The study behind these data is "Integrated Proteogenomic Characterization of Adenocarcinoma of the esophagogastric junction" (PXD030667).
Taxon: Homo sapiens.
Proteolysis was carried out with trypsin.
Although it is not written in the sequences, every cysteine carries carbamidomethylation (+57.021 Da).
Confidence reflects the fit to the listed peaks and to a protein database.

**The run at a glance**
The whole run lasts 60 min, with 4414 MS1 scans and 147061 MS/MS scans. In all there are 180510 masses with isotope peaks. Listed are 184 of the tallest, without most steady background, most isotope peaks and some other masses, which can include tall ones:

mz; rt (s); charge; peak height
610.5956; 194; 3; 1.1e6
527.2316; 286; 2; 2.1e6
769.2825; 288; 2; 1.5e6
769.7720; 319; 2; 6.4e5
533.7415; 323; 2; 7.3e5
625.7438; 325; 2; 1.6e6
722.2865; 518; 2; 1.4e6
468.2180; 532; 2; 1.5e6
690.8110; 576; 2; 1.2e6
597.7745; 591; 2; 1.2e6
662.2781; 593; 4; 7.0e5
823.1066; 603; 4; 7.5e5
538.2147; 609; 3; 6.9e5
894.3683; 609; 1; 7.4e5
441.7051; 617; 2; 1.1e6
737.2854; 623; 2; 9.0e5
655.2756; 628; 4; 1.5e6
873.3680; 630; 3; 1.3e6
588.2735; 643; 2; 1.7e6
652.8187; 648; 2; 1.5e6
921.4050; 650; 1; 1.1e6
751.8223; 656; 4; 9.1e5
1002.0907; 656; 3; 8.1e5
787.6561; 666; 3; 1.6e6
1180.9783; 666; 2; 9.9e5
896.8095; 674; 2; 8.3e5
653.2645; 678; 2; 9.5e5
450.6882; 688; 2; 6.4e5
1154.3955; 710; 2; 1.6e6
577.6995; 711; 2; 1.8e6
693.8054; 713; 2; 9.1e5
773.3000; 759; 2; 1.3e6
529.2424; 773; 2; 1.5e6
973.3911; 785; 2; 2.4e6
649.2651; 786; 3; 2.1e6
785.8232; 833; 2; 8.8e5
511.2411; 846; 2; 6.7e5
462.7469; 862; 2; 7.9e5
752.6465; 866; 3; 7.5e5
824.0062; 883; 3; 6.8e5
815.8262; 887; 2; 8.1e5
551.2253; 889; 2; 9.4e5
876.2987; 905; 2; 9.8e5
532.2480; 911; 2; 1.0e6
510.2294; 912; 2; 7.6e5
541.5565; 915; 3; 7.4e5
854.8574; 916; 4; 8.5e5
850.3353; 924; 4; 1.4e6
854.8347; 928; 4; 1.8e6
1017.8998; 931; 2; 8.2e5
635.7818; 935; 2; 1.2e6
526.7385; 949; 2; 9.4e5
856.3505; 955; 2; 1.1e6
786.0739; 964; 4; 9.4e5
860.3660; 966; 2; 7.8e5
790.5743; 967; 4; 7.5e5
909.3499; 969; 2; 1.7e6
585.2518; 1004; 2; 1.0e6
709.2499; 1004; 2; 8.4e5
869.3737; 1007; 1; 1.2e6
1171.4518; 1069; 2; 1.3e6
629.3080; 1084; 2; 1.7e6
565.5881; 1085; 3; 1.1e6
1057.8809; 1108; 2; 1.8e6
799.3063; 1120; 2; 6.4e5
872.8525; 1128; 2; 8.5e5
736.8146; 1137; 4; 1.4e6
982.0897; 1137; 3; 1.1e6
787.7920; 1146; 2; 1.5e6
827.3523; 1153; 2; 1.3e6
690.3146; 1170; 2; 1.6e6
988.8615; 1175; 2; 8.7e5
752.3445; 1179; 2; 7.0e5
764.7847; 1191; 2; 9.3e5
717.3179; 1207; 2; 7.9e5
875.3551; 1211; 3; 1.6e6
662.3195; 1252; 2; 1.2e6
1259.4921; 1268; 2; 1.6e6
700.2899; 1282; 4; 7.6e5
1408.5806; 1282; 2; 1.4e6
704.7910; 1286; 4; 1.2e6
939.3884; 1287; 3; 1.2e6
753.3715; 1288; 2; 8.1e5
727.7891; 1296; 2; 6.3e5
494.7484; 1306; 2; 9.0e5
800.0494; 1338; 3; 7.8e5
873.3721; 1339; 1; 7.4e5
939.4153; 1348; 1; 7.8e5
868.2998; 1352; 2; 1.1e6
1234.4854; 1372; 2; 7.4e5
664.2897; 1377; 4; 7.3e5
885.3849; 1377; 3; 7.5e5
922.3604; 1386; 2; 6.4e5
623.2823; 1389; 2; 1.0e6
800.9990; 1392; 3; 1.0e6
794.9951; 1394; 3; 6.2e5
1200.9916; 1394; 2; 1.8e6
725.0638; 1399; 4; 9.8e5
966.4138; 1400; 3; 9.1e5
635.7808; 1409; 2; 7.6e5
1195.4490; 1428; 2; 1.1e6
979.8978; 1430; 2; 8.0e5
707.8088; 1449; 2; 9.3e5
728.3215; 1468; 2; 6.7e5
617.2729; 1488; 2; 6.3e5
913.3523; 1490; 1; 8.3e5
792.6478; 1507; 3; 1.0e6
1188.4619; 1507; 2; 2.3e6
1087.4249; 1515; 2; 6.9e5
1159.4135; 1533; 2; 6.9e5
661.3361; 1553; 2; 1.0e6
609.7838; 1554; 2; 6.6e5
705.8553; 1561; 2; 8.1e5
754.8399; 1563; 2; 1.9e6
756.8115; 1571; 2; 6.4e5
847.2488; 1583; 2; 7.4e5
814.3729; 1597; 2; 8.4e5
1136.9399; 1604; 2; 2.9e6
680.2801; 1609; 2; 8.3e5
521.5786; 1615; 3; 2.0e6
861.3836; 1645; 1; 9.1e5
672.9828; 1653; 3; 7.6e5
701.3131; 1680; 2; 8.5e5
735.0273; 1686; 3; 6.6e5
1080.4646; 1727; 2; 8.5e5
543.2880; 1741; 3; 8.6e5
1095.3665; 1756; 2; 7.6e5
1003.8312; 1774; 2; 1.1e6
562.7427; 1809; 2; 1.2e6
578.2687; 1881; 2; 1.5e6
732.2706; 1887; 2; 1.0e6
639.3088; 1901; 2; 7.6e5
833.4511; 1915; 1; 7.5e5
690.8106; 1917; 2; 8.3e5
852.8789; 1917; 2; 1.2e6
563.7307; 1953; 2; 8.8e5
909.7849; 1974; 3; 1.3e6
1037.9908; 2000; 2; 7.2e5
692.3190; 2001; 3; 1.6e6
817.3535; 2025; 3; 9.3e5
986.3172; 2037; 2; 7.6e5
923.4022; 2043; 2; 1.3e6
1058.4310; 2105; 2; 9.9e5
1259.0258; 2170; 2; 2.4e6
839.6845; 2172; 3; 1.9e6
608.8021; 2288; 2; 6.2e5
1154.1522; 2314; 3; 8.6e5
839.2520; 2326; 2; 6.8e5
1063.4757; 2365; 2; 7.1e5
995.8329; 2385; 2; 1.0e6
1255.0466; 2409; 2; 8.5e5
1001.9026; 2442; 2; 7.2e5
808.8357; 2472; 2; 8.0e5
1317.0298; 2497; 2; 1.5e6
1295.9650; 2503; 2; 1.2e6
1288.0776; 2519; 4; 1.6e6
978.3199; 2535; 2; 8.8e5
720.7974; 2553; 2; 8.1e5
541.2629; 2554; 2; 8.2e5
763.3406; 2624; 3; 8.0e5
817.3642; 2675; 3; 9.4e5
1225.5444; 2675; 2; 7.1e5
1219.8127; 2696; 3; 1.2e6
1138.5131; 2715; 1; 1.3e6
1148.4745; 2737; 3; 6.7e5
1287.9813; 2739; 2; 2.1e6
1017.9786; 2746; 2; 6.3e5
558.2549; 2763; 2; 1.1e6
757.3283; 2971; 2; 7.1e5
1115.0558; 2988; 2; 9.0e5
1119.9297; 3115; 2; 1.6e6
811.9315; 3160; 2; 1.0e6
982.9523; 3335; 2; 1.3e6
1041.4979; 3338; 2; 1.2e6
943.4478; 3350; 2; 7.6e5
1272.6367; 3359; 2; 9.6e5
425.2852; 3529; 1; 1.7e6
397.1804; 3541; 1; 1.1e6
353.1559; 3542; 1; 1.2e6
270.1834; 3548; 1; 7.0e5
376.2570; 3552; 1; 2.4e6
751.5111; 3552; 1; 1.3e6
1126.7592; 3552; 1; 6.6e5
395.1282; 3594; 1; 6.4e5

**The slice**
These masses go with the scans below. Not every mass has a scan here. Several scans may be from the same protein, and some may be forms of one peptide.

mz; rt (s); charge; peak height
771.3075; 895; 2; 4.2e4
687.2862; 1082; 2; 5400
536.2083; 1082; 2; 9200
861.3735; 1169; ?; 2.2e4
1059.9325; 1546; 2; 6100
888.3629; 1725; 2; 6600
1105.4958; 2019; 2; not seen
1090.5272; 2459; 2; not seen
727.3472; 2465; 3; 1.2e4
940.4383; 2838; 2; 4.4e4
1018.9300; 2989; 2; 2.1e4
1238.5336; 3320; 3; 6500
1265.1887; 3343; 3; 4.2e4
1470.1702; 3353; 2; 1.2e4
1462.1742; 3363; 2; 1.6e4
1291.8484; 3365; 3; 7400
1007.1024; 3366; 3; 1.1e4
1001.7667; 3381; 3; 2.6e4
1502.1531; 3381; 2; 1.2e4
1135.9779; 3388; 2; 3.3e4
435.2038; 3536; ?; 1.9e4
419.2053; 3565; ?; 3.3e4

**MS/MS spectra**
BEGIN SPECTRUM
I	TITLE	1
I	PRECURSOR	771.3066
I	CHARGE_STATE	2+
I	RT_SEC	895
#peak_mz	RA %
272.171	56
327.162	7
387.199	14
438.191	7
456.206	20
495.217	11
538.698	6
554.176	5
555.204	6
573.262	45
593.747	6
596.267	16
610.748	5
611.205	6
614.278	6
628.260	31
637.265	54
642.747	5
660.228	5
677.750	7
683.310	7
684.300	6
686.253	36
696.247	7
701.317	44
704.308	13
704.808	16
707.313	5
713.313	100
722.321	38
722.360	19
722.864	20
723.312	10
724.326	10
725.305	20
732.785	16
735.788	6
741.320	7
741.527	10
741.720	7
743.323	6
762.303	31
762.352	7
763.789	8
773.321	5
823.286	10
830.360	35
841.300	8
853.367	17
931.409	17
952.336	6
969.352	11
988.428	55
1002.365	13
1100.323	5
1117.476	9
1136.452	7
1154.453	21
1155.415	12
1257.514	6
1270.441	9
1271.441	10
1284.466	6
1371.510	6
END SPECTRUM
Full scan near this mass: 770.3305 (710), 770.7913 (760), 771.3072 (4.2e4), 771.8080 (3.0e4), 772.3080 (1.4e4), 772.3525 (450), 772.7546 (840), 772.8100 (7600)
Candidate peptides:
1. AVSS(ph)EGTEQGEDPR (very strong)
Assignments: {"y2": 272.171, "y3": 387.199, "y5": 573.262, "y6": 701.317, "y7": 830.360, "y8": 931.409, "y9": 988.428, "y10": 1117.476, "y11": 1284.466, "y11++": 642.747, "y12": 1371.510, "y12++": 686.253, "y13++": 735.788, "b5": 554.176, "b6": 611.205, "b8": 841.300, "b9": 969.352, "b11": 1155.415, "b12": 1270.441, "y6-H2O": 683.310, "y6-NH3": 684.300, "y11-H3PO4++": 593.747, "y12-H3PO4++": 637.265, "b4-H3PO4": 327.162, "b5-H3PO4": 456.206, "b7-H3PO4": 614.278, "b8-H3PO4": 743.323, "b8-H2O": 823.286, "b9-NH3": 952.336, "prec-H3PO4++": 722.321, "prec-H2O++": 762.303, "b12 13C": 1271.441}

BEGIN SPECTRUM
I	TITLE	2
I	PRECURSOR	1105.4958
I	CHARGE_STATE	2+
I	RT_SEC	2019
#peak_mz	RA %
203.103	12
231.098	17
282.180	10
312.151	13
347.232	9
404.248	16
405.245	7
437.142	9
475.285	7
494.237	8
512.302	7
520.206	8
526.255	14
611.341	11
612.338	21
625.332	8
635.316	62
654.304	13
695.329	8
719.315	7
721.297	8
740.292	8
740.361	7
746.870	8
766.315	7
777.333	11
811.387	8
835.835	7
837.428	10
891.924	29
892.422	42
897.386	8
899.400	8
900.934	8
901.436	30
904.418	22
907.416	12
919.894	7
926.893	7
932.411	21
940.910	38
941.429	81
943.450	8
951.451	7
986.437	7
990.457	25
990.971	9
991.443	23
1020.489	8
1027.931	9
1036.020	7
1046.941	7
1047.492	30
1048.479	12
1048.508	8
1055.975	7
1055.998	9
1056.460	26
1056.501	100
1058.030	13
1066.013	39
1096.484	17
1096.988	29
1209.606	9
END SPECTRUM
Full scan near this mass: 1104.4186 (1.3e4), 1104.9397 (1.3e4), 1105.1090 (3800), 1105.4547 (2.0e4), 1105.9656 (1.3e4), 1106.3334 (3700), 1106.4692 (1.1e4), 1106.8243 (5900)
Candidate peptides:
1. TEVPLAENQ(deam)RS(ph)GPDCAGSLK (weak)
2. TEVPLAEN(deam)QRS(ph)GPDCAGSLK (very weak)
Assignments (best match): {"y3": 347.232, "y4": 404.248, "y5": 475.285, "y6": 635.316, "y9": 904.418, "y15++": 835.835, "y17++": 940.910, "y18++": 990.457, "b2": 231.098, "b6": 611.341, "y17-H3PO4++": 891.924, "y17-NH3++": 932.411, "b3-H2O": 312.151, "b18-H3PO4++": 926.893, "a2": 203.103, "prec-H3PO4++": 1056.501, "prec-H2O++": 1096.484, "prec-NH3++": 1096.988, "internal PLA": 282.180, "internal PLAENQ(deam)": 654.304, "y17-H3PO4++ 13C": 892.422}

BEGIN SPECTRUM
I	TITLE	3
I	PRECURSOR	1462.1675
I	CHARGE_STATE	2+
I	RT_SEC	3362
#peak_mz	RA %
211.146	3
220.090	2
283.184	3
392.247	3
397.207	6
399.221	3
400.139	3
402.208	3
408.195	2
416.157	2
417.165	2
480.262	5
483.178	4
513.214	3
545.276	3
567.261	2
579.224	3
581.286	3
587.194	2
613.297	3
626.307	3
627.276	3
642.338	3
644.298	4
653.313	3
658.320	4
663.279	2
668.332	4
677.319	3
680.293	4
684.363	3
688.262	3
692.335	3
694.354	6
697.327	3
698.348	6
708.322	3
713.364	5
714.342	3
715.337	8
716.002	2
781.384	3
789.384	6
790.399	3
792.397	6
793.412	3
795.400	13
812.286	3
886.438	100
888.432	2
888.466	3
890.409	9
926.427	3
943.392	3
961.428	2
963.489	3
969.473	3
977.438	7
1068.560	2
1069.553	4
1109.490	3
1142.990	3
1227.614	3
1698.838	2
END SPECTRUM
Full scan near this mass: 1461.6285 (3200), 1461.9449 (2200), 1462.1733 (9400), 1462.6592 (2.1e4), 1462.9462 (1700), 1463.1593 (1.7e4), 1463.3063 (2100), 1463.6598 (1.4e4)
Candidate peptides:
1. NMTSPIADFPAPPPYSAVT(ph)PPPDAFSR (moderate)
2. NMTSPIADFPAPPPYS(ph)AVTPPPDAFSR (very weak)
Positional isomers that this scan does not fully resolve.
Assignments (best match): {"y4": 480.262, "y6": 692.335, "y7": 789.384, "y8": 886.438, "b6": 644.298, "b7": 715.337, "b9": 977.438, "y9-H3PO4": 969.473, "y10-H3PO4": 1068.560, "y15-H3PO4++": 792.397, "b4-H2O": 416.157, "b5-H2O": 513.214, "b6-H2O": 626.307, "b6-NH3": 627.276, "b7-H2O": 697.327, "internal PIAD": 397.207, "internal TSPI": 399.221, "internal PPPYSA": 613.297}

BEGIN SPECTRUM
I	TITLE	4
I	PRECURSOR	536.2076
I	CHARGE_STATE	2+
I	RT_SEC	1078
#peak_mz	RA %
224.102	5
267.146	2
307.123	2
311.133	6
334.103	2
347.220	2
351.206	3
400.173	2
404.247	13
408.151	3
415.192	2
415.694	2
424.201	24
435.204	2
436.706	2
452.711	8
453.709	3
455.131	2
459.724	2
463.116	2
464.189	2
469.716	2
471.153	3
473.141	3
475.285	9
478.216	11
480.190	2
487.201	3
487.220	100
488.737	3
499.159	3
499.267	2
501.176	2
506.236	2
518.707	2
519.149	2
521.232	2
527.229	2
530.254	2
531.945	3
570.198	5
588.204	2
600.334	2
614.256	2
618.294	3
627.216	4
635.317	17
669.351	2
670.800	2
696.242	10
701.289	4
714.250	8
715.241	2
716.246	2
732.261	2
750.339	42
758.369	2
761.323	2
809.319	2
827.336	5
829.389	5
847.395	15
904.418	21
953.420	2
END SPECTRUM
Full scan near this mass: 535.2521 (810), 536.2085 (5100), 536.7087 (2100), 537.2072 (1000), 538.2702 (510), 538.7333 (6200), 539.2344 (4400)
Candidate peptides:
1. S(ph)GPDCAGSLK (very strong)
Assignments: {"y4": 404.247, "y5": 475.285, "y6": 635.317, "y7": 750.339, "y8": 847.395, "y8++": 424.201, "y9": 904.418, "y9++": 452.711, "y6-NH3": 618.294, "y8-H2O": 829.389, "y8-H2O++": 415.192, "y8-NH3++": 415.694, "b3-H3PO4": 224.102, "b5-H3PO4": 499.159, "b6-H3PO4": 570.198, "b7-H3PO4": 627.216, "b8-H3PO4": 714.250, "b9-H3PO4": 827.336, "prec-H3PO4++": 487.220, "internal PDCAG": 501.176, "internal PDCAGS": 588.204}

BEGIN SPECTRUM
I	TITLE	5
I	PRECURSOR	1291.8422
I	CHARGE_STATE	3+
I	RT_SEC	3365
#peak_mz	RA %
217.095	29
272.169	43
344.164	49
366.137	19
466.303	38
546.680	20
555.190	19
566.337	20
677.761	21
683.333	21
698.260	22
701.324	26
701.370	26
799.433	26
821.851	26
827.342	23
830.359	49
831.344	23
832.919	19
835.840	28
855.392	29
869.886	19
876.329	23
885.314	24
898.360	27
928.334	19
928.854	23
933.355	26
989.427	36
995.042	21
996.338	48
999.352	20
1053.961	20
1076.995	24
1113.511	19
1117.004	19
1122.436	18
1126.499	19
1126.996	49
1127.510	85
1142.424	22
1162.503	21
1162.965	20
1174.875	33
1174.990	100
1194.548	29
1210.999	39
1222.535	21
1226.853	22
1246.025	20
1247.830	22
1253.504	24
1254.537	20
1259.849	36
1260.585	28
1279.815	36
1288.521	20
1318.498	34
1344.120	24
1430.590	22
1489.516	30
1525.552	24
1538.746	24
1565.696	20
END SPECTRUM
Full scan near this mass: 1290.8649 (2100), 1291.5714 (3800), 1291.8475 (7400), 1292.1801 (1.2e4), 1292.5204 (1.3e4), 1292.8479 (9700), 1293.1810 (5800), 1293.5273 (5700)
Candidate peptides:
1. ECVDS(ph)PVEGGQSEAPPSLVSFAVS(ph)S(ph)EGTEQGEDPR (very weak)
2. ECVDS(ph)PVEGGQSEAPPSLVSFAVSS(ph)EGT(ph)EQGEDPR (very weak)
3. ECVDS(ph)PVEGGQSEAPPSLVSFAVS(ph)SEGT(ph)EQGEDPR (very weak)
Positional isomers that this scan does not fully resolve.
Assignments (best match): {"y2": 272.169, "y6": 701.324, "y7": 830.359, "y16++": 928.334, "y21++": 1174.990, "b8": 996.338, "b14": 1525.552, "y15-H3PO4++": 835.840, "y15-NH3++": 876.329, "y27-H2O++": 1430.590, "b8-H3PO4": 898.360}

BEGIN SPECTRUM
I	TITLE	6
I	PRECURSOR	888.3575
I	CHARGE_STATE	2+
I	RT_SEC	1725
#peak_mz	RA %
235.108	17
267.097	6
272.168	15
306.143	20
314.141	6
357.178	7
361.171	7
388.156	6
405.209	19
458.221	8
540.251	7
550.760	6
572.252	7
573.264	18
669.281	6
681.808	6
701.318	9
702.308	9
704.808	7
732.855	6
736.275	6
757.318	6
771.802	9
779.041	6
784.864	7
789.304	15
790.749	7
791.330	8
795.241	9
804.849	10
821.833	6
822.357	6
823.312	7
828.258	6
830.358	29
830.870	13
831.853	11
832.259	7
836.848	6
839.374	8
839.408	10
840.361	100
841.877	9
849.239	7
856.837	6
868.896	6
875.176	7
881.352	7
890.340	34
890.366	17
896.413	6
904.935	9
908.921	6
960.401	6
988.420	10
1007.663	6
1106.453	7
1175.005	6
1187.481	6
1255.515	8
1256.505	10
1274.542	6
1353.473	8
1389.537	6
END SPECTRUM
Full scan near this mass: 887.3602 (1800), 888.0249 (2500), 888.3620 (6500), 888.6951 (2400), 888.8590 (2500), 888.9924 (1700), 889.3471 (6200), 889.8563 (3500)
Against scan 1, the neutral mass is about 234.10 Da heavier. Shared peaks include that scan's y2, y5, y6, y7 and y9. Moved by the same mass: scan 1's b11 to 1389.537 (b13 here).
Candidate peptides:
1. SFAVSS(ph)EGTEQGEDPR (weak)
2. SFAVS(ph)SEGTEQGEDPR (weak)
Positional isomers that this scan does not fully resolve.
Assignments (best match): {"y2": 272.168, "y5": 573.264, "y6": 701.318, "y7": 830.358, "y9": 988.420, "b2": 235.108, "b3": 306.143, "b4": 405.209, "b13": 1389.537, "y12-H2O": 1353.473, "prec-H3PO4++": 839.374}

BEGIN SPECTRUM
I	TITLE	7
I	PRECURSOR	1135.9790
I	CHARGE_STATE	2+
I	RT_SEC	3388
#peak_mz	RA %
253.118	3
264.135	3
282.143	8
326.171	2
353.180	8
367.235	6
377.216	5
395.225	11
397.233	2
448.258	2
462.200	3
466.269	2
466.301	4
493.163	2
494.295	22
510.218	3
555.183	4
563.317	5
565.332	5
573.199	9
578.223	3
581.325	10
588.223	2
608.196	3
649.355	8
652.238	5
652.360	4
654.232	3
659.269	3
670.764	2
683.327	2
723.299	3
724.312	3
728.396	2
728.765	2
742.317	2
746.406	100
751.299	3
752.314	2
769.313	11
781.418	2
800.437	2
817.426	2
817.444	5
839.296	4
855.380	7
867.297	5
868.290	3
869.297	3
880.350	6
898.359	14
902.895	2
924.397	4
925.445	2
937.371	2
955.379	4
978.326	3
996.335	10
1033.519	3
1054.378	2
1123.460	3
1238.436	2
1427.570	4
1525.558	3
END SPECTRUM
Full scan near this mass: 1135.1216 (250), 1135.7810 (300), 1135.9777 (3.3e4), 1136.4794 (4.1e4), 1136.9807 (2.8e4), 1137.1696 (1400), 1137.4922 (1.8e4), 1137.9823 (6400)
Candidate peptides:
1. ECVDS(ph)PVEGGQSEAPPSLVSF (strong)
Assignments: {"y2": 253.118, "y6": 649.355, "y7": 746.406, "y8": 817.444, "y10": 1033.519, "b7": 867.297, "b8": 996.335, "b11": 1238.436, "b14": 1525.558, "y7-H2O": 728.396, "b5-H3PO4": 573.199, "b7-H3PO4": 769.313, "b8-H3PO4": 898.359, "b8-H2O": 978.326, "b9-H3PO4": 955.379, "b14-H3PO4": 1427.570, "a7": 839.296, "internal PPS-H2O": 264.135, "internal PPS": 282.143, "internal PVE": 326.171, "internal APPS": 353.180, "internal PPSLV": 494.295, "internal PPSLVS": 581.325}

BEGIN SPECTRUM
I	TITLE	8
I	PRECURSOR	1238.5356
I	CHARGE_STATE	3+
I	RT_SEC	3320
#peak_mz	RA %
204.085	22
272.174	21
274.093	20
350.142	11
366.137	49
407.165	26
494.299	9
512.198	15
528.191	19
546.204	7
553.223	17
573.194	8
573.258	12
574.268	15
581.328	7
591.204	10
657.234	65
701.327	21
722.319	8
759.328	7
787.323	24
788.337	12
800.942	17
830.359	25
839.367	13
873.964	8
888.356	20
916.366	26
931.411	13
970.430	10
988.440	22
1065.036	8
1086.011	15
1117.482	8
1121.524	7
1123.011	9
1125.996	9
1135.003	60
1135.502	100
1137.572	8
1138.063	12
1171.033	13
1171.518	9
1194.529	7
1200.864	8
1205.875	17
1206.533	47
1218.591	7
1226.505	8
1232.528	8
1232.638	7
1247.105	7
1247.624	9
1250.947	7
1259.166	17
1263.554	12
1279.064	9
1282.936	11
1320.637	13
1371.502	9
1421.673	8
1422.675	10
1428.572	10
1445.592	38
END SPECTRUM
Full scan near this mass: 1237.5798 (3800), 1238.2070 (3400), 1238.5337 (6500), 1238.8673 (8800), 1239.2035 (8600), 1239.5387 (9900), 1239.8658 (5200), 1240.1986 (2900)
Compared with scan 1, this peptide measures about 2171.99 Da heavier. The peaks in common include that scan's y2, y5, y6, y7, y8, y9, y10 and y12.
Candidate peptides:
1. ECVDSPVEGGQSEAPPSLVSFAVS(ph)SEGTEQGEDPR (weak)
2. ECVDSPVEGGQSEAPPSLVSFAVSS(ph)EGTEQGEDPR (very weak)
Positional isomers that this scan does not fully resolve.
Assignments (best match): {"y2": 272.174, "y5": 573.258, "y6": 701.327, "y7": 830.359, "y8": 931.411, "y9": 988.440, "y10": 1117.482, "y12": 1371.502, "y16++": 888.356, "y21++": 1135.003, "b5": 591.204, "b7": 787.323, "b8": 916.366, "b14": 1445.592, "y7-NH3++": 407.165, "y9-H2O": 970.430, "y14-H3PO4++": 722.319, "y16-H3PO4++": 839.367, "y21-H3PO4++": 1086.011, "y21-H2O++": 1125.996, "y22-H3PO4++": 1121.524, "b5-H2O": 573.194, "b14-NH3": 1428.572, "a7": 759.328, "prec-H3PO4+++": 1205.875, "prec-H2O+++": 1232.528, "internal PPSLV": 494.299, "internal PPSLVS": 581.328, "y21++ 13C": 1135.502}

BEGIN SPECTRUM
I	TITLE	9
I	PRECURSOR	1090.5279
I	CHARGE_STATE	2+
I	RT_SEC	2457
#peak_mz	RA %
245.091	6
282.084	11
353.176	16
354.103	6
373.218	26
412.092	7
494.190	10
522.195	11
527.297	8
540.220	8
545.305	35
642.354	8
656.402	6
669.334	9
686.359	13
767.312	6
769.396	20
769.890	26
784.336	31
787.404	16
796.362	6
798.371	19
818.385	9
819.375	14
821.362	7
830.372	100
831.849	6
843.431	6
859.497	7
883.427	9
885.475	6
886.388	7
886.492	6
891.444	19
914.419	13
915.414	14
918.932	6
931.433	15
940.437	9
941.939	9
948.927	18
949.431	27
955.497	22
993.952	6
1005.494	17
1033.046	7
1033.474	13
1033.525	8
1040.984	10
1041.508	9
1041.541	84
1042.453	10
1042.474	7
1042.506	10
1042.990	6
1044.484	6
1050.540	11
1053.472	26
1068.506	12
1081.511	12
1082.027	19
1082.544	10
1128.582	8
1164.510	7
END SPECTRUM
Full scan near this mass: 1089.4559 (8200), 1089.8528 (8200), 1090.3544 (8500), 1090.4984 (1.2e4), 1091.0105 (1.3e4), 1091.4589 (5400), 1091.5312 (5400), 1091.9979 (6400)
Candidate peptides:
1. TAKPFPGSVNQPATPFS(ph)PTR (strong)
Assignments: {"y3": 373.218, "y4": 540.220, "y6": 784.336, "y9": 1053.472, "y15++": 818.385, "y17++": 940.437, "b5": 545.305, "b6": 642.354, "b9": 885.475, "y6-H3PO4": 686.359, "y6-NH3": 767.312, "y7-H3PO4": 787.404, "y9-H3PO4": 955.497, "y10-NH3": 1164.510, "y17-H3PO4++": 891.444, "y17-H2O++": 931.433, "b5-H2O": 527.297, "b8-NH3": 769.396, "prec-H3PO4++": 1041.541, "prec-H2O++": 1081.511, "prec-NH3++": 1082.027}

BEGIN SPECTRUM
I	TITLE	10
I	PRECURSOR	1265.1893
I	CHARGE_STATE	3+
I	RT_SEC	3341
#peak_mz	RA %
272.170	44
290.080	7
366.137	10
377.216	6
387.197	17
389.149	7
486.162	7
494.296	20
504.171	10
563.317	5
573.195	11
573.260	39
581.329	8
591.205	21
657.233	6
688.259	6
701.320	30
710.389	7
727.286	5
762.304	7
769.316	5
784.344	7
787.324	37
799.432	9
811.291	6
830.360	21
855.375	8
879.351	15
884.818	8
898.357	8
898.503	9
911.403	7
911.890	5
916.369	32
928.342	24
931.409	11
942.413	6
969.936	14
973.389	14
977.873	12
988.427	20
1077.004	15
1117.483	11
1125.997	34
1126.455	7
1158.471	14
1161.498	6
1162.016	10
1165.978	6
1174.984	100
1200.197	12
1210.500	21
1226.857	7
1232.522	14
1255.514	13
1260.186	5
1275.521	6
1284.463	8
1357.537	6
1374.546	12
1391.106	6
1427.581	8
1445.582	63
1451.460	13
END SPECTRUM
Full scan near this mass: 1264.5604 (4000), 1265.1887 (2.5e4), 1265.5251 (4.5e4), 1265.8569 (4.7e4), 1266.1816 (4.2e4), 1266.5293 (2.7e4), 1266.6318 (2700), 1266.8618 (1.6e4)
Relative to scan 1, the neutral mass is about 2251.95 Da heavier. The peaks in common include that scan's y3, y5, y6, y7, y8, y9, y10 and y11.
Candidate peptides:
1. ECVDSPVEGGQSEAPPSLVSFAVS(ph)S(ph)EGTEQGEDPR (very strong)
Assignments: {"y2": 272.170, "y3": 387.197, "y5": 573.260, "y6": 701.320, "y7": 830.360, "y8": 931.409, "y9": 988.427, "y10": 1117.483, "y11": 1284.463, "y12": 1451.460, "y14++": 811.291, "y15++": 884.818, "y16++": 928.342, "y17++": 977.873, "y20++": 1126.455, "y21++": 1174.984, "y22++": 1210.500, "b2": 290.080, "b3": 389.149, "b4": 504.171, "b5": 591.205, "b6": 688.259, "b7": 787.324, "b8": 916.369, "b9": 973.389, "b11": 1158.471, "b13": 1374.546, "b14": 1445.582, "y14-H3PO4++": 762.304, "y16-H3PO4++": 879.351, "y21-H3PO4++": 1125.997, "y21-H2O++": 1165.978, "y22-H3PO4++": 1161.498, "b4-H2O": 486.162, "b5-H2O": 573.195, "b7-H2O": 769.316, "b8-H2O": 898.357, "b14-H2O": 1427.581, "prec-H3PO4+++": 1232.522, "internal PPSLV": 494.296, "internal PPSLVS": 581.329}

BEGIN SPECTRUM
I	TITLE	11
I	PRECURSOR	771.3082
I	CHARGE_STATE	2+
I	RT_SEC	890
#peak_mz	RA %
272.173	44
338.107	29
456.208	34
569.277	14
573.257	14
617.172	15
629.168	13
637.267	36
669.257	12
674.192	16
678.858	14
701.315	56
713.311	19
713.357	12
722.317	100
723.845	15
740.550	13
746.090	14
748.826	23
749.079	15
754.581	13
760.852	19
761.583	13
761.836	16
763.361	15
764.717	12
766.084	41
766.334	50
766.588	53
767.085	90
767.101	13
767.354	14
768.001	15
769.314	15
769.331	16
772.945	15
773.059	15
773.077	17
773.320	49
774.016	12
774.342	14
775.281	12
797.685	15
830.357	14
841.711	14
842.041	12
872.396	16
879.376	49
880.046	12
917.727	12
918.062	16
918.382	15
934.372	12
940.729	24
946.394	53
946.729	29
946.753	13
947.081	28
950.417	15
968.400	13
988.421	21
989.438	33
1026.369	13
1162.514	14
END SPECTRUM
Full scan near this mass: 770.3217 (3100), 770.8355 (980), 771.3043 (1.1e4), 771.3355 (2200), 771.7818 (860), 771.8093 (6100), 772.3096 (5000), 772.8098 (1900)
The same precursor as scan 1 and at about the same time. The peaks in common include that scan's y5, y6, y7 and y9.
Candidate peptides:
1. AVSS(ph)EGTEQGEDPR (moderate)
2. AVS(ph)SEGTEQGEDPR (very weak)
Positional isomers that this scan does not fully resolve.
Assignments (best match): {"y5": 573.257, "y6": 701.315, "y7": 830.357, "y9": 988.421, "b10": 1026.369, "y12-H3PO4++": 637.267, "b5-H3PO4": 456.208, "prec-H3PO4++": 722.317}

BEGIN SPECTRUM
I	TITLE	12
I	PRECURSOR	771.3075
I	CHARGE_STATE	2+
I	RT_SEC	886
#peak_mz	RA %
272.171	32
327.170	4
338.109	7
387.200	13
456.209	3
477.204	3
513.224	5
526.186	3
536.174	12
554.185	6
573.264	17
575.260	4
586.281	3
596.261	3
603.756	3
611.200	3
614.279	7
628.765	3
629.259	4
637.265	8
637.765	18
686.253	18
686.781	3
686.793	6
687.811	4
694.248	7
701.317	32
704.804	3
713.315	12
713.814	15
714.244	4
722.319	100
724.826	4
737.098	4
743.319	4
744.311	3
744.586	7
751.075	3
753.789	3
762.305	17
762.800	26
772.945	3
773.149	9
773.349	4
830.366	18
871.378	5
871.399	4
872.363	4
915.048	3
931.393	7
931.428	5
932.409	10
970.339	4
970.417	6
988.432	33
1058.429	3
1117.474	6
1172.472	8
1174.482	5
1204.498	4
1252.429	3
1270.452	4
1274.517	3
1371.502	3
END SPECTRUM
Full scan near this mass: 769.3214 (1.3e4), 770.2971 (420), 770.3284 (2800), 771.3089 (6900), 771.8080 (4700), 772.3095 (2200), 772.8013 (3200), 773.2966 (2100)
Same precursor as scan 1 and at about the same time. A modification may sit on another residue here, which would move the fragments between the two sites. Shared peaks include scan 1's y5, y6, y7, y8, y9, y10, y12 and y12++.
Candidate peptides:
1. AVS(ph)SEGTEQGEDPR (strong)
Assignments: {"y2": 272.171, "y3": 387.200, "y5": 573.264, "y6": 701.317, "y7": 830.366, "y8": 931.428, "y9": 988.432, "y10": 1117.474, "y11": 1204.498, "y12": 1371.502, "y12++": 686.253, "b3": 338.109, "b5": 554.185, "b6": 611.200, "b12": 1270.452, "y9-H2O": 970.417, "y12-H3PO4++": 637.265, "y13-H3PO4++": 686.793, "b4-H3PO4": 327.170, "b5-H3PO4": 456.209, "b5-H2O": 536.174, "b6-H3PO4": 513.224, "b7-H3PO4": 614.279, "b7-H2O": 694.248, "b8-H3PO4": 743.319, "b9-H3PO4": 871.378, "b12-H3PO4": 1172.472, "b12-H2O": 1252.429, "prec-H3PO4++": 722.319, "prec-H2O++": 762.305, "prec-NH3++": 762.800}

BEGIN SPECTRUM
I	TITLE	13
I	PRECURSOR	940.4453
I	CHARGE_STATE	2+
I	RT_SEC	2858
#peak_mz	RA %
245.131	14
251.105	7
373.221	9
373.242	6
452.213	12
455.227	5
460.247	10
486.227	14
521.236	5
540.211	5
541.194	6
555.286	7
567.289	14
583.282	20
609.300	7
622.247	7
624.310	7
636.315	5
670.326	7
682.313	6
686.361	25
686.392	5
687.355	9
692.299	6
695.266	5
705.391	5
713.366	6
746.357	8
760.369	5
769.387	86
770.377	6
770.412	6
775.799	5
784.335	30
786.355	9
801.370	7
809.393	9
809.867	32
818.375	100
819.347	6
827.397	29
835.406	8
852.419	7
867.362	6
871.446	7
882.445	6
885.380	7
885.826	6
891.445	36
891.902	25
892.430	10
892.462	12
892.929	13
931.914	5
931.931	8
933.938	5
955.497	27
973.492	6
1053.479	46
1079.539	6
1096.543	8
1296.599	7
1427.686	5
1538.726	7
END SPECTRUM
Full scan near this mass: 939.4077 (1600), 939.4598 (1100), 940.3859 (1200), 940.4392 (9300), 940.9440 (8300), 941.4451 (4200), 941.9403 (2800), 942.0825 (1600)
Relative to scan 9, this peptide measures about 300.17 Da lighter. The peaks in common include scan 9's y3, y4, y6, y9 and y15++.
Candidate peptides:
1. PFPGSVNQPATPFS(ph)PTR (strong)
2. PFPGSVNQPATPFSPT(ph)R (very weak)
Positional isomers that this scan does not fully resolve.
Assignments (best match): {"y3": 373.221, "y4": 540.211, "y6": 784.335, "y7": 885.380, "y9": 1053.479, "y14": 1538.726, "y15++": 818.375, "y16++": 891.902, "b2": 245.131, "b5": 486.227, "b8": 827.397, "b11": 1096.543, "y6-H3PO4": 686.361, "y7-H2O": 867.362, "y9-H3PO4": 955.497, "y15-H3PO4++": 769.387, "y15-NH3++": 809.867, "b6-H2O": 567.289, "b7-NH3": 682.313, "b8-H2O": 809.393, "prec-H3PO4++": 891.445, "prec-NH3++": 931.931, "internal PGSVNQ": 583.282}

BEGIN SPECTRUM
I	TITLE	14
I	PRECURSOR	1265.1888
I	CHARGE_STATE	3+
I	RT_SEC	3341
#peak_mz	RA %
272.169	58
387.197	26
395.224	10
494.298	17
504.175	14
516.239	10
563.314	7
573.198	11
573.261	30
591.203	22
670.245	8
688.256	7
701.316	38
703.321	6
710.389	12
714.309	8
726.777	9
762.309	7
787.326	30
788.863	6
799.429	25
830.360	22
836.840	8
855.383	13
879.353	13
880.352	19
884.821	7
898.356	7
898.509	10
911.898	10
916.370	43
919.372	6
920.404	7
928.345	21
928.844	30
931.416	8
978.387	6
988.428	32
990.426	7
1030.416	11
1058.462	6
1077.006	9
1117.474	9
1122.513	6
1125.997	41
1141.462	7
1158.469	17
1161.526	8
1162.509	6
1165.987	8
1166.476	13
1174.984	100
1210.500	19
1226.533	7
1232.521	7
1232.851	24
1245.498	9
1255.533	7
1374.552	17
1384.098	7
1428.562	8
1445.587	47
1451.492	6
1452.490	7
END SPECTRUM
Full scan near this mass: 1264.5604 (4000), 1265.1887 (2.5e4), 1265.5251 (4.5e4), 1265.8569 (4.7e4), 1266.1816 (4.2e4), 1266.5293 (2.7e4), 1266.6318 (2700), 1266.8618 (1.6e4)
Same precursor as scan 10 and at about the same time. Recurring here: that scan's y7, y8, y9, y10, y15++, y16++, y21++ and y22++.
Candidate peptides:
1. ECVDSPVEGGQSEAPPSLVSFAVS(ph)S(ph)EGTEQGEDPR (strong)
Assignments: {"y2": 272.169, "y3": 387.197, "y4": 516.239, "y5": 573.261, "y6": 701.316, "y7": 830.360, "y8": 931.416, "y9": 988.428, "y10": 1117.474, "y15++": 884.821, "y16++": 928.345, "y21++": 1174.984, "y22++": 1210.500, "b4": 504.175, "b5": 591.203, "b6": 688.256, "b7": 787.326, "b8": 916.370, "b10": 1030.416, "b11": 1158.469, "b12": 1245.498, "b13": 1374.552, "b14": 1445.587, "y13-H3PO4++": 726.777, "y14-H3PO4++": 762.309, "y16-H3PO4++": 879.353, "y21-H3PO4++": 1125.997, "y21-H2O++": 1165.987, "y21-NH3++": 1166.476, "y22-H3PO4++": 1161.526, "b5-H2O": 573.198, "b6-H2O": 670.245, "b8-H2O": 898.356, "b14-NH3": 1428.562, "prec-H3PO4+++": 1232.521, "internal PPSLV": 494.298, "y16++ 13C": 928.844, "prec-H3PO4+++ 13C": 1232.851}

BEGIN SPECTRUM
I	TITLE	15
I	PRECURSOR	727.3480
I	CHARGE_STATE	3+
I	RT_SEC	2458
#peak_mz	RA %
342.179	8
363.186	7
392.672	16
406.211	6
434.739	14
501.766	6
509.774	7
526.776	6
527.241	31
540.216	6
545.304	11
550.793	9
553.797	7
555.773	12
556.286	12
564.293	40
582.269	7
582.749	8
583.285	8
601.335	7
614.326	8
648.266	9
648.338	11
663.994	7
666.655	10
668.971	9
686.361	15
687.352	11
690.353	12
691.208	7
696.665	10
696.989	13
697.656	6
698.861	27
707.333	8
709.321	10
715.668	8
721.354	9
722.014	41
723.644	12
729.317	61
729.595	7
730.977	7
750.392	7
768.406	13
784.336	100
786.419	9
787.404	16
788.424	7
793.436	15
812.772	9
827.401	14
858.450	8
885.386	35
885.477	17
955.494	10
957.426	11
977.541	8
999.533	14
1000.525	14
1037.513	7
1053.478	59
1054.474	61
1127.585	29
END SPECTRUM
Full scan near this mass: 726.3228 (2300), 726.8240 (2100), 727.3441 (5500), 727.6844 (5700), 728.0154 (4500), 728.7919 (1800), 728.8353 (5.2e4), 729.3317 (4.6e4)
The same neutral mass as scan 9, at another charge and at about the same time. Shared peaks include that scan's b5, b9, y4, y6 and y9.
Candidate peptides:
1. TAKPFPGSVNQPATPFS(ph)PTR (moderate)
2. TAKPFPGSVNQPATPFSPT(ph)R (very weak)
Positional isomers that this scan does not fully resolve.
Assignments (best match): {"y4": 540.216, "y6": 784.336, "y6++": 392.672, "y7": 885.386, "y9": 1053.478, "y9++": 527.241, "b5": 545.304, "b8": 786.419, "b9": 885.477, "b10": 999.533, "b11": 1127.585, "b11++": 564.293, "b13++": 648.338, "b14++": 698.861, "y6-H3PO4": 686.361, "y7-H3PO4": 787.404, "y8-H3PO4": 858.450, "y9-H3PO4": 955.494, "y10-H2O++": 582.269, "y10-NH3++": 582.749, "b8-H2O": 768.406, "b9-NH3++": 434.739, "b11-NH3++": 555.773, "b14-NH3++": 690.353, "prec-H2O+++": 721.354, "internal PFP": 342.179, "internal PGSVNQ": 583.285, "y9 13C": 1054.474}

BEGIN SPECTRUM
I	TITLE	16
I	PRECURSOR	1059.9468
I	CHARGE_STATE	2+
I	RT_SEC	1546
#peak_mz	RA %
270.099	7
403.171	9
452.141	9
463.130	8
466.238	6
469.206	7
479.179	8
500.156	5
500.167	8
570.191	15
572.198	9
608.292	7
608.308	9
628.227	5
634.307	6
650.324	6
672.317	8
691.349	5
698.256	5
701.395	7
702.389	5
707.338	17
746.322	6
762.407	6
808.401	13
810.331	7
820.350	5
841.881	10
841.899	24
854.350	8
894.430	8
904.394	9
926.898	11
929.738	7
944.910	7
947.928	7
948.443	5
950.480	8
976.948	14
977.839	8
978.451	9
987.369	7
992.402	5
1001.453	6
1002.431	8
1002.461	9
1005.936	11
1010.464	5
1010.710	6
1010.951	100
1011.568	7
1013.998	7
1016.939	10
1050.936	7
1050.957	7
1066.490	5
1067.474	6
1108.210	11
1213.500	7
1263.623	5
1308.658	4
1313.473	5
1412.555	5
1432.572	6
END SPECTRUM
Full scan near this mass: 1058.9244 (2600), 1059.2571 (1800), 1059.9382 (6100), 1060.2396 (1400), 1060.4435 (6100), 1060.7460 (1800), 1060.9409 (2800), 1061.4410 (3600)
Candidate peptides:
1. S(ph)GPDCAGSLKEETGPSYQR (strong)
Assignments: {"y3": 466.238, "y5": 650.324, "y6": 707.338, "y7": 808.401, "y9": 1066.490, "y15++": 841.899, "y17++": 947.928, "b13": 1412.555, "b6-H3PO4": 570.191, "b12-H3PO4": 1213.500, "b13-NH3++": 698.256, "prec-H3PO4++": 1010.951, "prec-H2O++": 1050.936}

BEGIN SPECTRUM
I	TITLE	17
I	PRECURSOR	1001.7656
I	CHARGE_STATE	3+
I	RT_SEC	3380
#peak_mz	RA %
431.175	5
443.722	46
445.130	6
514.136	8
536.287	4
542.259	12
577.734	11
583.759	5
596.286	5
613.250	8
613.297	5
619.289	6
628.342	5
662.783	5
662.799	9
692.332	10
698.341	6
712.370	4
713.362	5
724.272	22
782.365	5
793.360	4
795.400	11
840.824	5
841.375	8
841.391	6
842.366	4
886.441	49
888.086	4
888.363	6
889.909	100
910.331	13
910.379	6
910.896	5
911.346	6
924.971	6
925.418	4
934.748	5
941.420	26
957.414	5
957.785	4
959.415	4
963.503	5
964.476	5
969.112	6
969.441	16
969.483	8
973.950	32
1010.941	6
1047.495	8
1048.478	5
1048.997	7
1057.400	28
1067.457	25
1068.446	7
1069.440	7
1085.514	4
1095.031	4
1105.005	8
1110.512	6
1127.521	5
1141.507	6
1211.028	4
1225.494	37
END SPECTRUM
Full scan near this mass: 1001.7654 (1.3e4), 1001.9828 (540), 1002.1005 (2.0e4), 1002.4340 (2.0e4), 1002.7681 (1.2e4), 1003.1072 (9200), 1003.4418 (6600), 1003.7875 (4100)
Candidate peptides:
1. NMTS(ph)PIADFPAPPPYSAVT(ph)PPPDAFSR (strong)
2. NMT(ph)SPIADFPAPPPYSAVT(ph)PPPDAFSR (very weak)
Positional isomers that this scan does not fully resolve.
Assignments (best match): {"y6": 692.332, "y8": 886.441, "y8++": 443.722, "y9": 1067.457, "y10++": 583.759, "y11++": 619.289, "y12++": 662.799, "y15++": 841.391, "y16++": 889.909, "y17++": 925.418, "y18++": 973.950, "y19++": 1047.495, "y20++": 1105.005, "b4": 514.136, "b6": 724.272, "b8": 910.331, "b9": 1057.400, "b11": 1225.494, "y9-H3PO4": 969.483, "y18-H3PO4++": 924.971, "b9-H3PO4": 959.415, "b11-H3PO4": 1127.521, "prec-H3PO4+++": 969.112, "internal PPPYS": 542.259, "internal PPPYSA": 613.297, "prec-H3PO4+++ 13C": 969.441}

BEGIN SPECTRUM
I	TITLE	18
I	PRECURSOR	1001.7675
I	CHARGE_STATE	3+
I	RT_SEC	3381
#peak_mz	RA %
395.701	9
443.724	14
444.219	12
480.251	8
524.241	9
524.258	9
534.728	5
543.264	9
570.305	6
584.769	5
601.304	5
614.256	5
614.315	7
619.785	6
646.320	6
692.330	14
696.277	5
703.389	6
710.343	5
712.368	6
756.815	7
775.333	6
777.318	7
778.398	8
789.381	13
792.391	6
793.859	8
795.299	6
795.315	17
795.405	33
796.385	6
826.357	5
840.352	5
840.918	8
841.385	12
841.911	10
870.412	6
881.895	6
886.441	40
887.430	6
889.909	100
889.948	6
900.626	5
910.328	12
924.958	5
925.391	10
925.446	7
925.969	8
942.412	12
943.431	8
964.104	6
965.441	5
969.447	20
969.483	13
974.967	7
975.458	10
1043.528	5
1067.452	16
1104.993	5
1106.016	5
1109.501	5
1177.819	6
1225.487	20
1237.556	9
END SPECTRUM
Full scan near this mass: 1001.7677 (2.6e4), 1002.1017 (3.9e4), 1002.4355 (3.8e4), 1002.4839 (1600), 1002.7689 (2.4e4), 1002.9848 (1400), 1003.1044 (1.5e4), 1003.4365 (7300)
The same precursor as scan 17 and at about the same time. The peaks in common include that scan's b11, y6, y8, y8++, y9, y15++, y16++ and y20++.
Candidate peptides:
1. NMTS(ph)PIADFPAPPPYSAVT(ph)PPPDAFSR (moderate)
2. NMT(ph)SPIADFPAPPPYSAVT(ph)PPPDAFSR (very weak)
Positional isomers that this scan does not fully resolve.
Assignments (best match): {"y4": 480.251, "y6": 692.330, "y7": 789.381, "y8": 886.441, "y8++": 443.724, "y9": 1067.452, "y11": 1237.556, "y15++": 841.385, "y16++": 889.909, "y17++": 925.446, "y20++": 1104.993, "b7": 795.315, "b8": 910.328, "b11": 1225.487, "y9-H3PO4": 969.483, "y11-H3PO4++": 570.305, "y15-H3PO4++": 792.391, "y16-H3PO4++": 840.918, "y18-H3PO4++": 924.958, "y18-NH3++": 965.441}

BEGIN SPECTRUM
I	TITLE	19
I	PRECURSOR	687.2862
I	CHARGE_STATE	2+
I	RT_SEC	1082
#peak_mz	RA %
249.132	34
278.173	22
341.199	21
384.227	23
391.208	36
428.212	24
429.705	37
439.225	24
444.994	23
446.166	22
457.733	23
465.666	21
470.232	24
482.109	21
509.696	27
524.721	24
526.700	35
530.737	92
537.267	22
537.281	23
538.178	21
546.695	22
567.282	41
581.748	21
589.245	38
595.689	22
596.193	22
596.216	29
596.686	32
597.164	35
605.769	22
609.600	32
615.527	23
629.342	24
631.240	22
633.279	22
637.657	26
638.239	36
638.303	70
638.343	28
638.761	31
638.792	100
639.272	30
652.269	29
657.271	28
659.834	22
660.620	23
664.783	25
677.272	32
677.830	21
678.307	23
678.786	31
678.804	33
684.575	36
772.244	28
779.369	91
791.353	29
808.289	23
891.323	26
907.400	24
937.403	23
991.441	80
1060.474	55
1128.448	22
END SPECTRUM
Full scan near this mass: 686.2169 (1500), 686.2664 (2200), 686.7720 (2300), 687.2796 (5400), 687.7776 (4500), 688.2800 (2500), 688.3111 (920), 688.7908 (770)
Candidate peptides:
1. SKS(ph)PDPDPNLSH (weak)
2. S(ph)KSPDPDPNLSH (very weak)
Positional isomers that this scan does not fully resolve.
Assignments (best match): {"y4": 470.232, "y5": 567.282, "y7": 779.369, "y9": 991.441, "b9++": 509.696, "y10-H3PO4": 1060.474, "y10-H3PO4++": 530.737, "prec-H3PO4++": 638.303, "internal PDPNL": 537.267}

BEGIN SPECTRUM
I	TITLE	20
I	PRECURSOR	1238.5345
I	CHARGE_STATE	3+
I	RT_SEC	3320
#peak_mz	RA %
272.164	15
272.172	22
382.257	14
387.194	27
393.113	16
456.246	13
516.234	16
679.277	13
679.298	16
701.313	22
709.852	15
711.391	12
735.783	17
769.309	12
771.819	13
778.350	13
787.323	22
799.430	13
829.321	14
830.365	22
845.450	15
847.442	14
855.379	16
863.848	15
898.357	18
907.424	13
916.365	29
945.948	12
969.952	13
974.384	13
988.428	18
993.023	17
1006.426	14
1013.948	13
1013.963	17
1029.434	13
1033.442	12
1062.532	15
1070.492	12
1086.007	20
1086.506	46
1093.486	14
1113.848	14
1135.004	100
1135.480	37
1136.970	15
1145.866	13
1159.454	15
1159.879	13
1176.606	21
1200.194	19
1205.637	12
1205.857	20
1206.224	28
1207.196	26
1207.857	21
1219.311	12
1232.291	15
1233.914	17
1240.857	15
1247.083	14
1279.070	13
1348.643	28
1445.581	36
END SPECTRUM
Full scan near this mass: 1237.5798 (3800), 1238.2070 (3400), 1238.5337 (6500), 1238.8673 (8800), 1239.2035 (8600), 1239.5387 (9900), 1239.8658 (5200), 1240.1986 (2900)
Candidate peptides:
1. ECVDSPVEGGQSEAPPSLVSFAVS(ph)SEGTEQGEDPR (weak)
2. ECVDSPVEGGQSEAPPSLVSFAVSS(ph)EGTEQGEDPR (very weak)
3. ECVDSPVEGGQSEAPPSLVS(ph)FAVSSEGTEQGEDPR (very weak)
Positional isomers that this scan does not fully resolve.
Assignments (best match): {"y2": 272.172, "y3": 387.194, "y4": 516.234, "y6": 701.313, "y7": 830.365, "y9": 988.428, "y13++": 735.783, "y21++": 1135.004, "b7": 787.323, "b8": 916.365, "b14": 1445.581, "y19-NH3++": 1029.434, "y21-H3PO4++": 1086.007, "b7-H2O": 769.309, "b8-H2O": 898.357, "prec-H3PO4+++": 1205.857, "y21-H3PO4++ 13C": 1086.506}

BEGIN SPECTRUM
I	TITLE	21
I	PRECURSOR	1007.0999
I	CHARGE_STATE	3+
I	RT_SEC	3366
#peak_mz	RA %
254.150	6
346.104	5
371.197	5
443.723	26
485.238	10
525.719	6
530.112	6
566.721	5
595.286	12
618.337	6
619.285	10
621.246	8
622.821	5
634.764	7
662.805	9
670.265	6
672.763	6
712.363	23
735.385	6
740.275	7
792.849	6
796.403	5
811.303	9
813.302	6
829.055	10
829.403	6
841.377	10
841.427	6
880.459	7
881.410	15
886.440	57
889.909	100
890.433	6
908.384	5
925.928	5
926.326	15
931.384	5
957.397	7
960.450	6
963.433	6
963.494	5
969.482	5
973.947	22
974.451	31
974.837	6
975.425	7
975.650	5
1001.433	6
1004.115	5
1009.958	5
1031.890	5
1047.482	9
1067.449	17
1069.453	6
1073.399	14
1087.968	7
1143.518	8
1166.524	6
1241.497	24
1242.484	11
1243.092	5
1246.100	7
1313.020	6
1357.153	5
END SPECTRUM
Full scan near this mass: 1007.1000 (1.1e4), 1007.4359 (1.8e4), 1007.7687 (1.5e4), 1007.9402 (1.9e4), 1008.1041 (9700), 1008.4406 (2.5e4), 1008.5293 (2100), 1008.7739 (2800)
Compared with scan 17, this peptide measures about 16.00 Da heavier. Shared peaks include that scan's y8++, y9, y11++, y12++, y15++, y16++, y18++ and y19++. Moved by the same mass: that scan's b6 to 740.275, b8 to 926.326, b9 to 1073.399, b11 to 1241.497.
Candidate peptides:
1. NM(ox)TS(ph)PIADFPAPPPYSAVT(ph)PPPDAFSR (strong)
2. NM(ox)T(ph)SPIADFPAPPPYSAVT(ph)PPPDAFSR (very weak)
Positional isomers that this scan does not fully resolve.
Assignments (best match): {"y5": 595.286, "y8": 886.440, "y8++": 443.723, "y9": 1067.449, "y10": 1166.524, "y11++": 619.285, "y12++": 662.805, "y14++": 792.849, "y15++": 841.377, "y16++": 889.909, "y18++": 973.947, "y19++": 1047.482, "b6": 740.275, "b7": 811.303, "b8": 926.326, "b9": 1073.399, "b11": 1241.497, "y9-H3PO4": 969.482, "y9-H3PO4++": 485.238, "y9-NH3++": 525.719, "y16-NH3++": 881.410, "b3-NH3": 346.104, "b9-H3PO4": 975.425, "b11-H3PO4": 1143.518, "prec-H3PO4+++": 974.451, "prec-NH3+++": 1001.433}

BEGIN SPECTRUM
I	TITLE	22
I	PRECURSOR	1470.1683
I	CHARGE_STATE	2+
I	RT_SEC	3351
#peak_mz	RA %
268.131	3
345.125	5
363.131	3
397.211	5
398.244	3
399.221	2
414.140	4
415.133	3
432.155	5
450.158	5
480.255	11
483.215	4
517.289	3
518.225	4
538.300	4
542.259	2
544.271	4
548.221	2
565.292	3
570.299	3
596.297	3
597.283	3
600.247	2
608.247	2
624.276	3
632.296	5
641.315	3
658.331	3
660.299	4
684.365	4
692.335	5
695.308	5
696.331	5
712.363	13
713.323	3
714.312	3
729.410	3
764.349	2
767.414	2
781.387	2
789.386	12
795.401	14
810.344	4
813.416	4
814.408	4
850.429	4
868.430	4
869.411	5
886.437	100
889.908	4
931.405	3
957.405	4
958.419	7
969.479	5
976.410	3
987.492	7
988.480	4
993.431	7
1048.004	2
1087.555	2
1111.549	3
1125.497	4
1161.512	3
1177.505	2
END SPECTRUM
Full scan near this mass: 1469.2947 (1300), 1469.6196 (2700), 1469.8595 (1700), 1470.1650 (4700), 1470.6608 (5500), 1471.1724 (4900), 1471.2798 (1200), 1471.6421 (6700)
Compared with scan 21, this peptide measures about 79.96 Da lighter. Recurring here: that scan's y8 and y16++. Moved by the same mass: that scan's b9 to 993.431, y9 to 987.492.
Candidate peptides:
1. NM(ox)TSPIADFPAPPPYS(ph)AVTPPPDAFSR (moderate)
2. NM(ox)TSPIADFPAPPPYSAVT(ph)PPPDAFSR (very weak)
3. NM(ox)TSPIADFPAPPPY(ph)SAVTPPPDAFSR (very weak)
Positional isomers that this scan does not fully resolve.
Assignments (best match): {"y4": 480.255, "y6": 692.335, "y7": 789.386, "y8": 886.437, "y9": 987.492, "y16++": 889.908, "b3": 363.131, "b6": 660.299, "b9": 993.431, "b11": 1161.512, "y8-H2O": 868.430, "y8-NH3": 869.411, "y9-H2O": 969.479, "b3-H2O": 345.125, "b4-H2O": 432.155, "b5-CH4SO": 483.215, "b6-CH4SO": 596.297, "b7-H2O": 713.323, "b7-NH3": 714.312, "b9-NH3": 976.410, "internal TSPI": 399.221, "internal PDAFS": 518.225, "internal PIADF": 544.271}

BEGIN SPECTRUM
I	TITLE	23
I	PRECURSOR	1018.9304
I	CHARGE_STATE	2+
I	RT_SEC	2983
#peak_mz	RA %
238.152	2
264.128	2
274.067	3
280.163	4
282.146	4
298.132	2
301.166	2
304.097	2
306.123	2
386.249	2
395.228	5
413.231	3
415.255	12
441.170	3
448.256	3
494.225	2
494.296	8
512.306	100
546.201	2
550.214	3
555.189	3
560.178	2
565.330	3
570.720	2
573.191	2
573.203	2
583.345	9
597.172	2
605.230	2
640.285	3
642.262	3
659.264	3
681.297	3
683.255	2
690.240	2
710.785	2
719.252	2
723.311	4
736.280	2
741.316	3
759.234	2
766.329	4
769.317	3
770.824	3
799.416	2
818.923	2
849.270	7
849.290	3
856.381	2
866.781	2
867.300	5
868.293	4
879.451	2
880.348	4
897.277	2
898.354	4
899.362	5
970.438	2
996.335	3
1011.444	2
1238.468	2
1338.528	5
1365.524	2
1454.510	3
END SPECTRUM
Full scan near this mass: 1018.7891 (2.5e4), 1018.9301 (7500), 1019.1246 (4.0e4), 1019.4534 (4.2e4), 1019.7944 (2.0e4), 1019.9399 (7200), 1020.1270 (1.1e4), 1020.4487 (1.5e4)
Compared with scan 7, this peptide measures about 234.10 Da lighter. Shared peaks include that scan's b7 and b8. Moved by the same mass: scan 7's y6 to 415.255 (y4 here), y7 to 512.306 (y5 here), y8 to 583.345 (y6 here), y10 to 799.416 (y8 here).
Candidate peptides:
1. ECVDS(ph)PVEGGQSEAPPSLV (strong)
Assignments: {"y4": 415.255, "y5": 512.306, "y6": 583.345, "y8": 799.416, "b7": 867.300, "b8": 996.335, "b13": 1454.510, "y5-H2O": 494.296, "y6-H2O": 565.330, "b5-H3PO4": 573.203, "b7-H3PO4": 769.317, "b7-H2O": 849.290, "b8-H3PO4": 898.354, "internal PPS": 282.146, "internal PPSL": 395.228}

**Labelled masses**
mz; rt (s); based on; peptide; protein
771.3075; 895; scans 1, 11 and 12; AVSS(ph)EGTEQGEDPR; SYNPO2
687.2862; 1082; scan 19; SKS(ph)PDPDPNLSH (uncertain); SYNPO2, if the peptide is right
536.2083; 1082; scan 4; S(ph)GPDCAGSLK; SYNPO2
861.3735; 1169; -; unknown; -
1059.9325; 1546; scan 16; S(ph)GPDCAGSLKEETGPSYQR; SYNPO2
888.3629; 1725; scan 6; SFAVSS(ph)EGTEQGEDPR (site uncertain); SYNPO2
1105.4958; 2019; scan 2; TEVPLAENQ(deam)RS(ph)GPDCAGSLK (uncertain); SYNPO2
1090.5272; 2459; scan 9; TAKPFPGSVNQPATPFS(ph)PTR; SYNPO2
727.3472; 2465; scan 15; TAKPFPGSVNQPATPFS(ph)PTR (site uncertain); SYNPO2
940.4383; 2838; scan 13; PFPGSVNQPATPFS(ph)PTR (site uncertain); SYNPO2
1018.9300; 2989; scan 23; ECVDS(ph)PVEGGQSEAPPSLV; SYNPO2
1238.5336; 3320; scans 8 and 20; ECVDSPVEGGQSEAPPSLVSFAVS(ph)SEGTEQGEDPR (site uncertain); SYNPO2
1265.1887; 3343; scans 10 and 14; ECVDSPVEGGQSEAPPSLVSFAVS(ph)S(ph)EGTEQGEDPR; SYNPO2
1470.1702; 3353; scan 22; NM(ox)TSPIADFPAPPPYS(ph)AVTPPPDAFSR (site uncertain); SYNPO2
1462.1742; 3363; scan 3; NMTSPIADFPAPPPYSAVT(ph)PPPDAFSR (site uncertain); SYNPO2
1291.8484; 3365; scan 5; ECVDS(ph)PVEGGQSEAPPSLVSFAVS(ph)S(ph)EGTEQGEDPR (only a guess); SYNPO2, if the peptide is right
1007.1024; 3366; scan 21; NM(ox)TS(ph)PIADFPAPPPYSAVT(ph)PPPDAFSR (site uncertain); SYNPO2
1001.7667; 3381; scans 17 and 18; NMTS(ph)PIADFPAPPPYSAVT(ph)PPPDAFSR (site uncertain); SYNPO2
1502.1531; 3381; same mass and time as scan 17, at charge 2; NMTS(ph)PIADFPAPPPYSAVT(ph)PPPDAFSR (site uncertain); SYNPO2
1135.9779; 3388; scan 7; ECVDS(ph)PVEGGQSEAPPSLVSF; SYNPO2
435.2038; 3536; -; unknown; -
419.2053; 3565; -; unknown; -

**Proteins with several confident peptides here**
- Scans 1, 2, 3, 4, 6, 7, 8, 9, 10, 11, 12, 13, 14, 15, 16, 17, 18, 20, 21, 22 and 23: 11 peptides of Synaptopodin-2 (SYNPO2, Q9UMS6). These scans cover residues 138-166, 306-340 and 588-634 of its 1093 residues. Scans 5 and 19 may belong here too.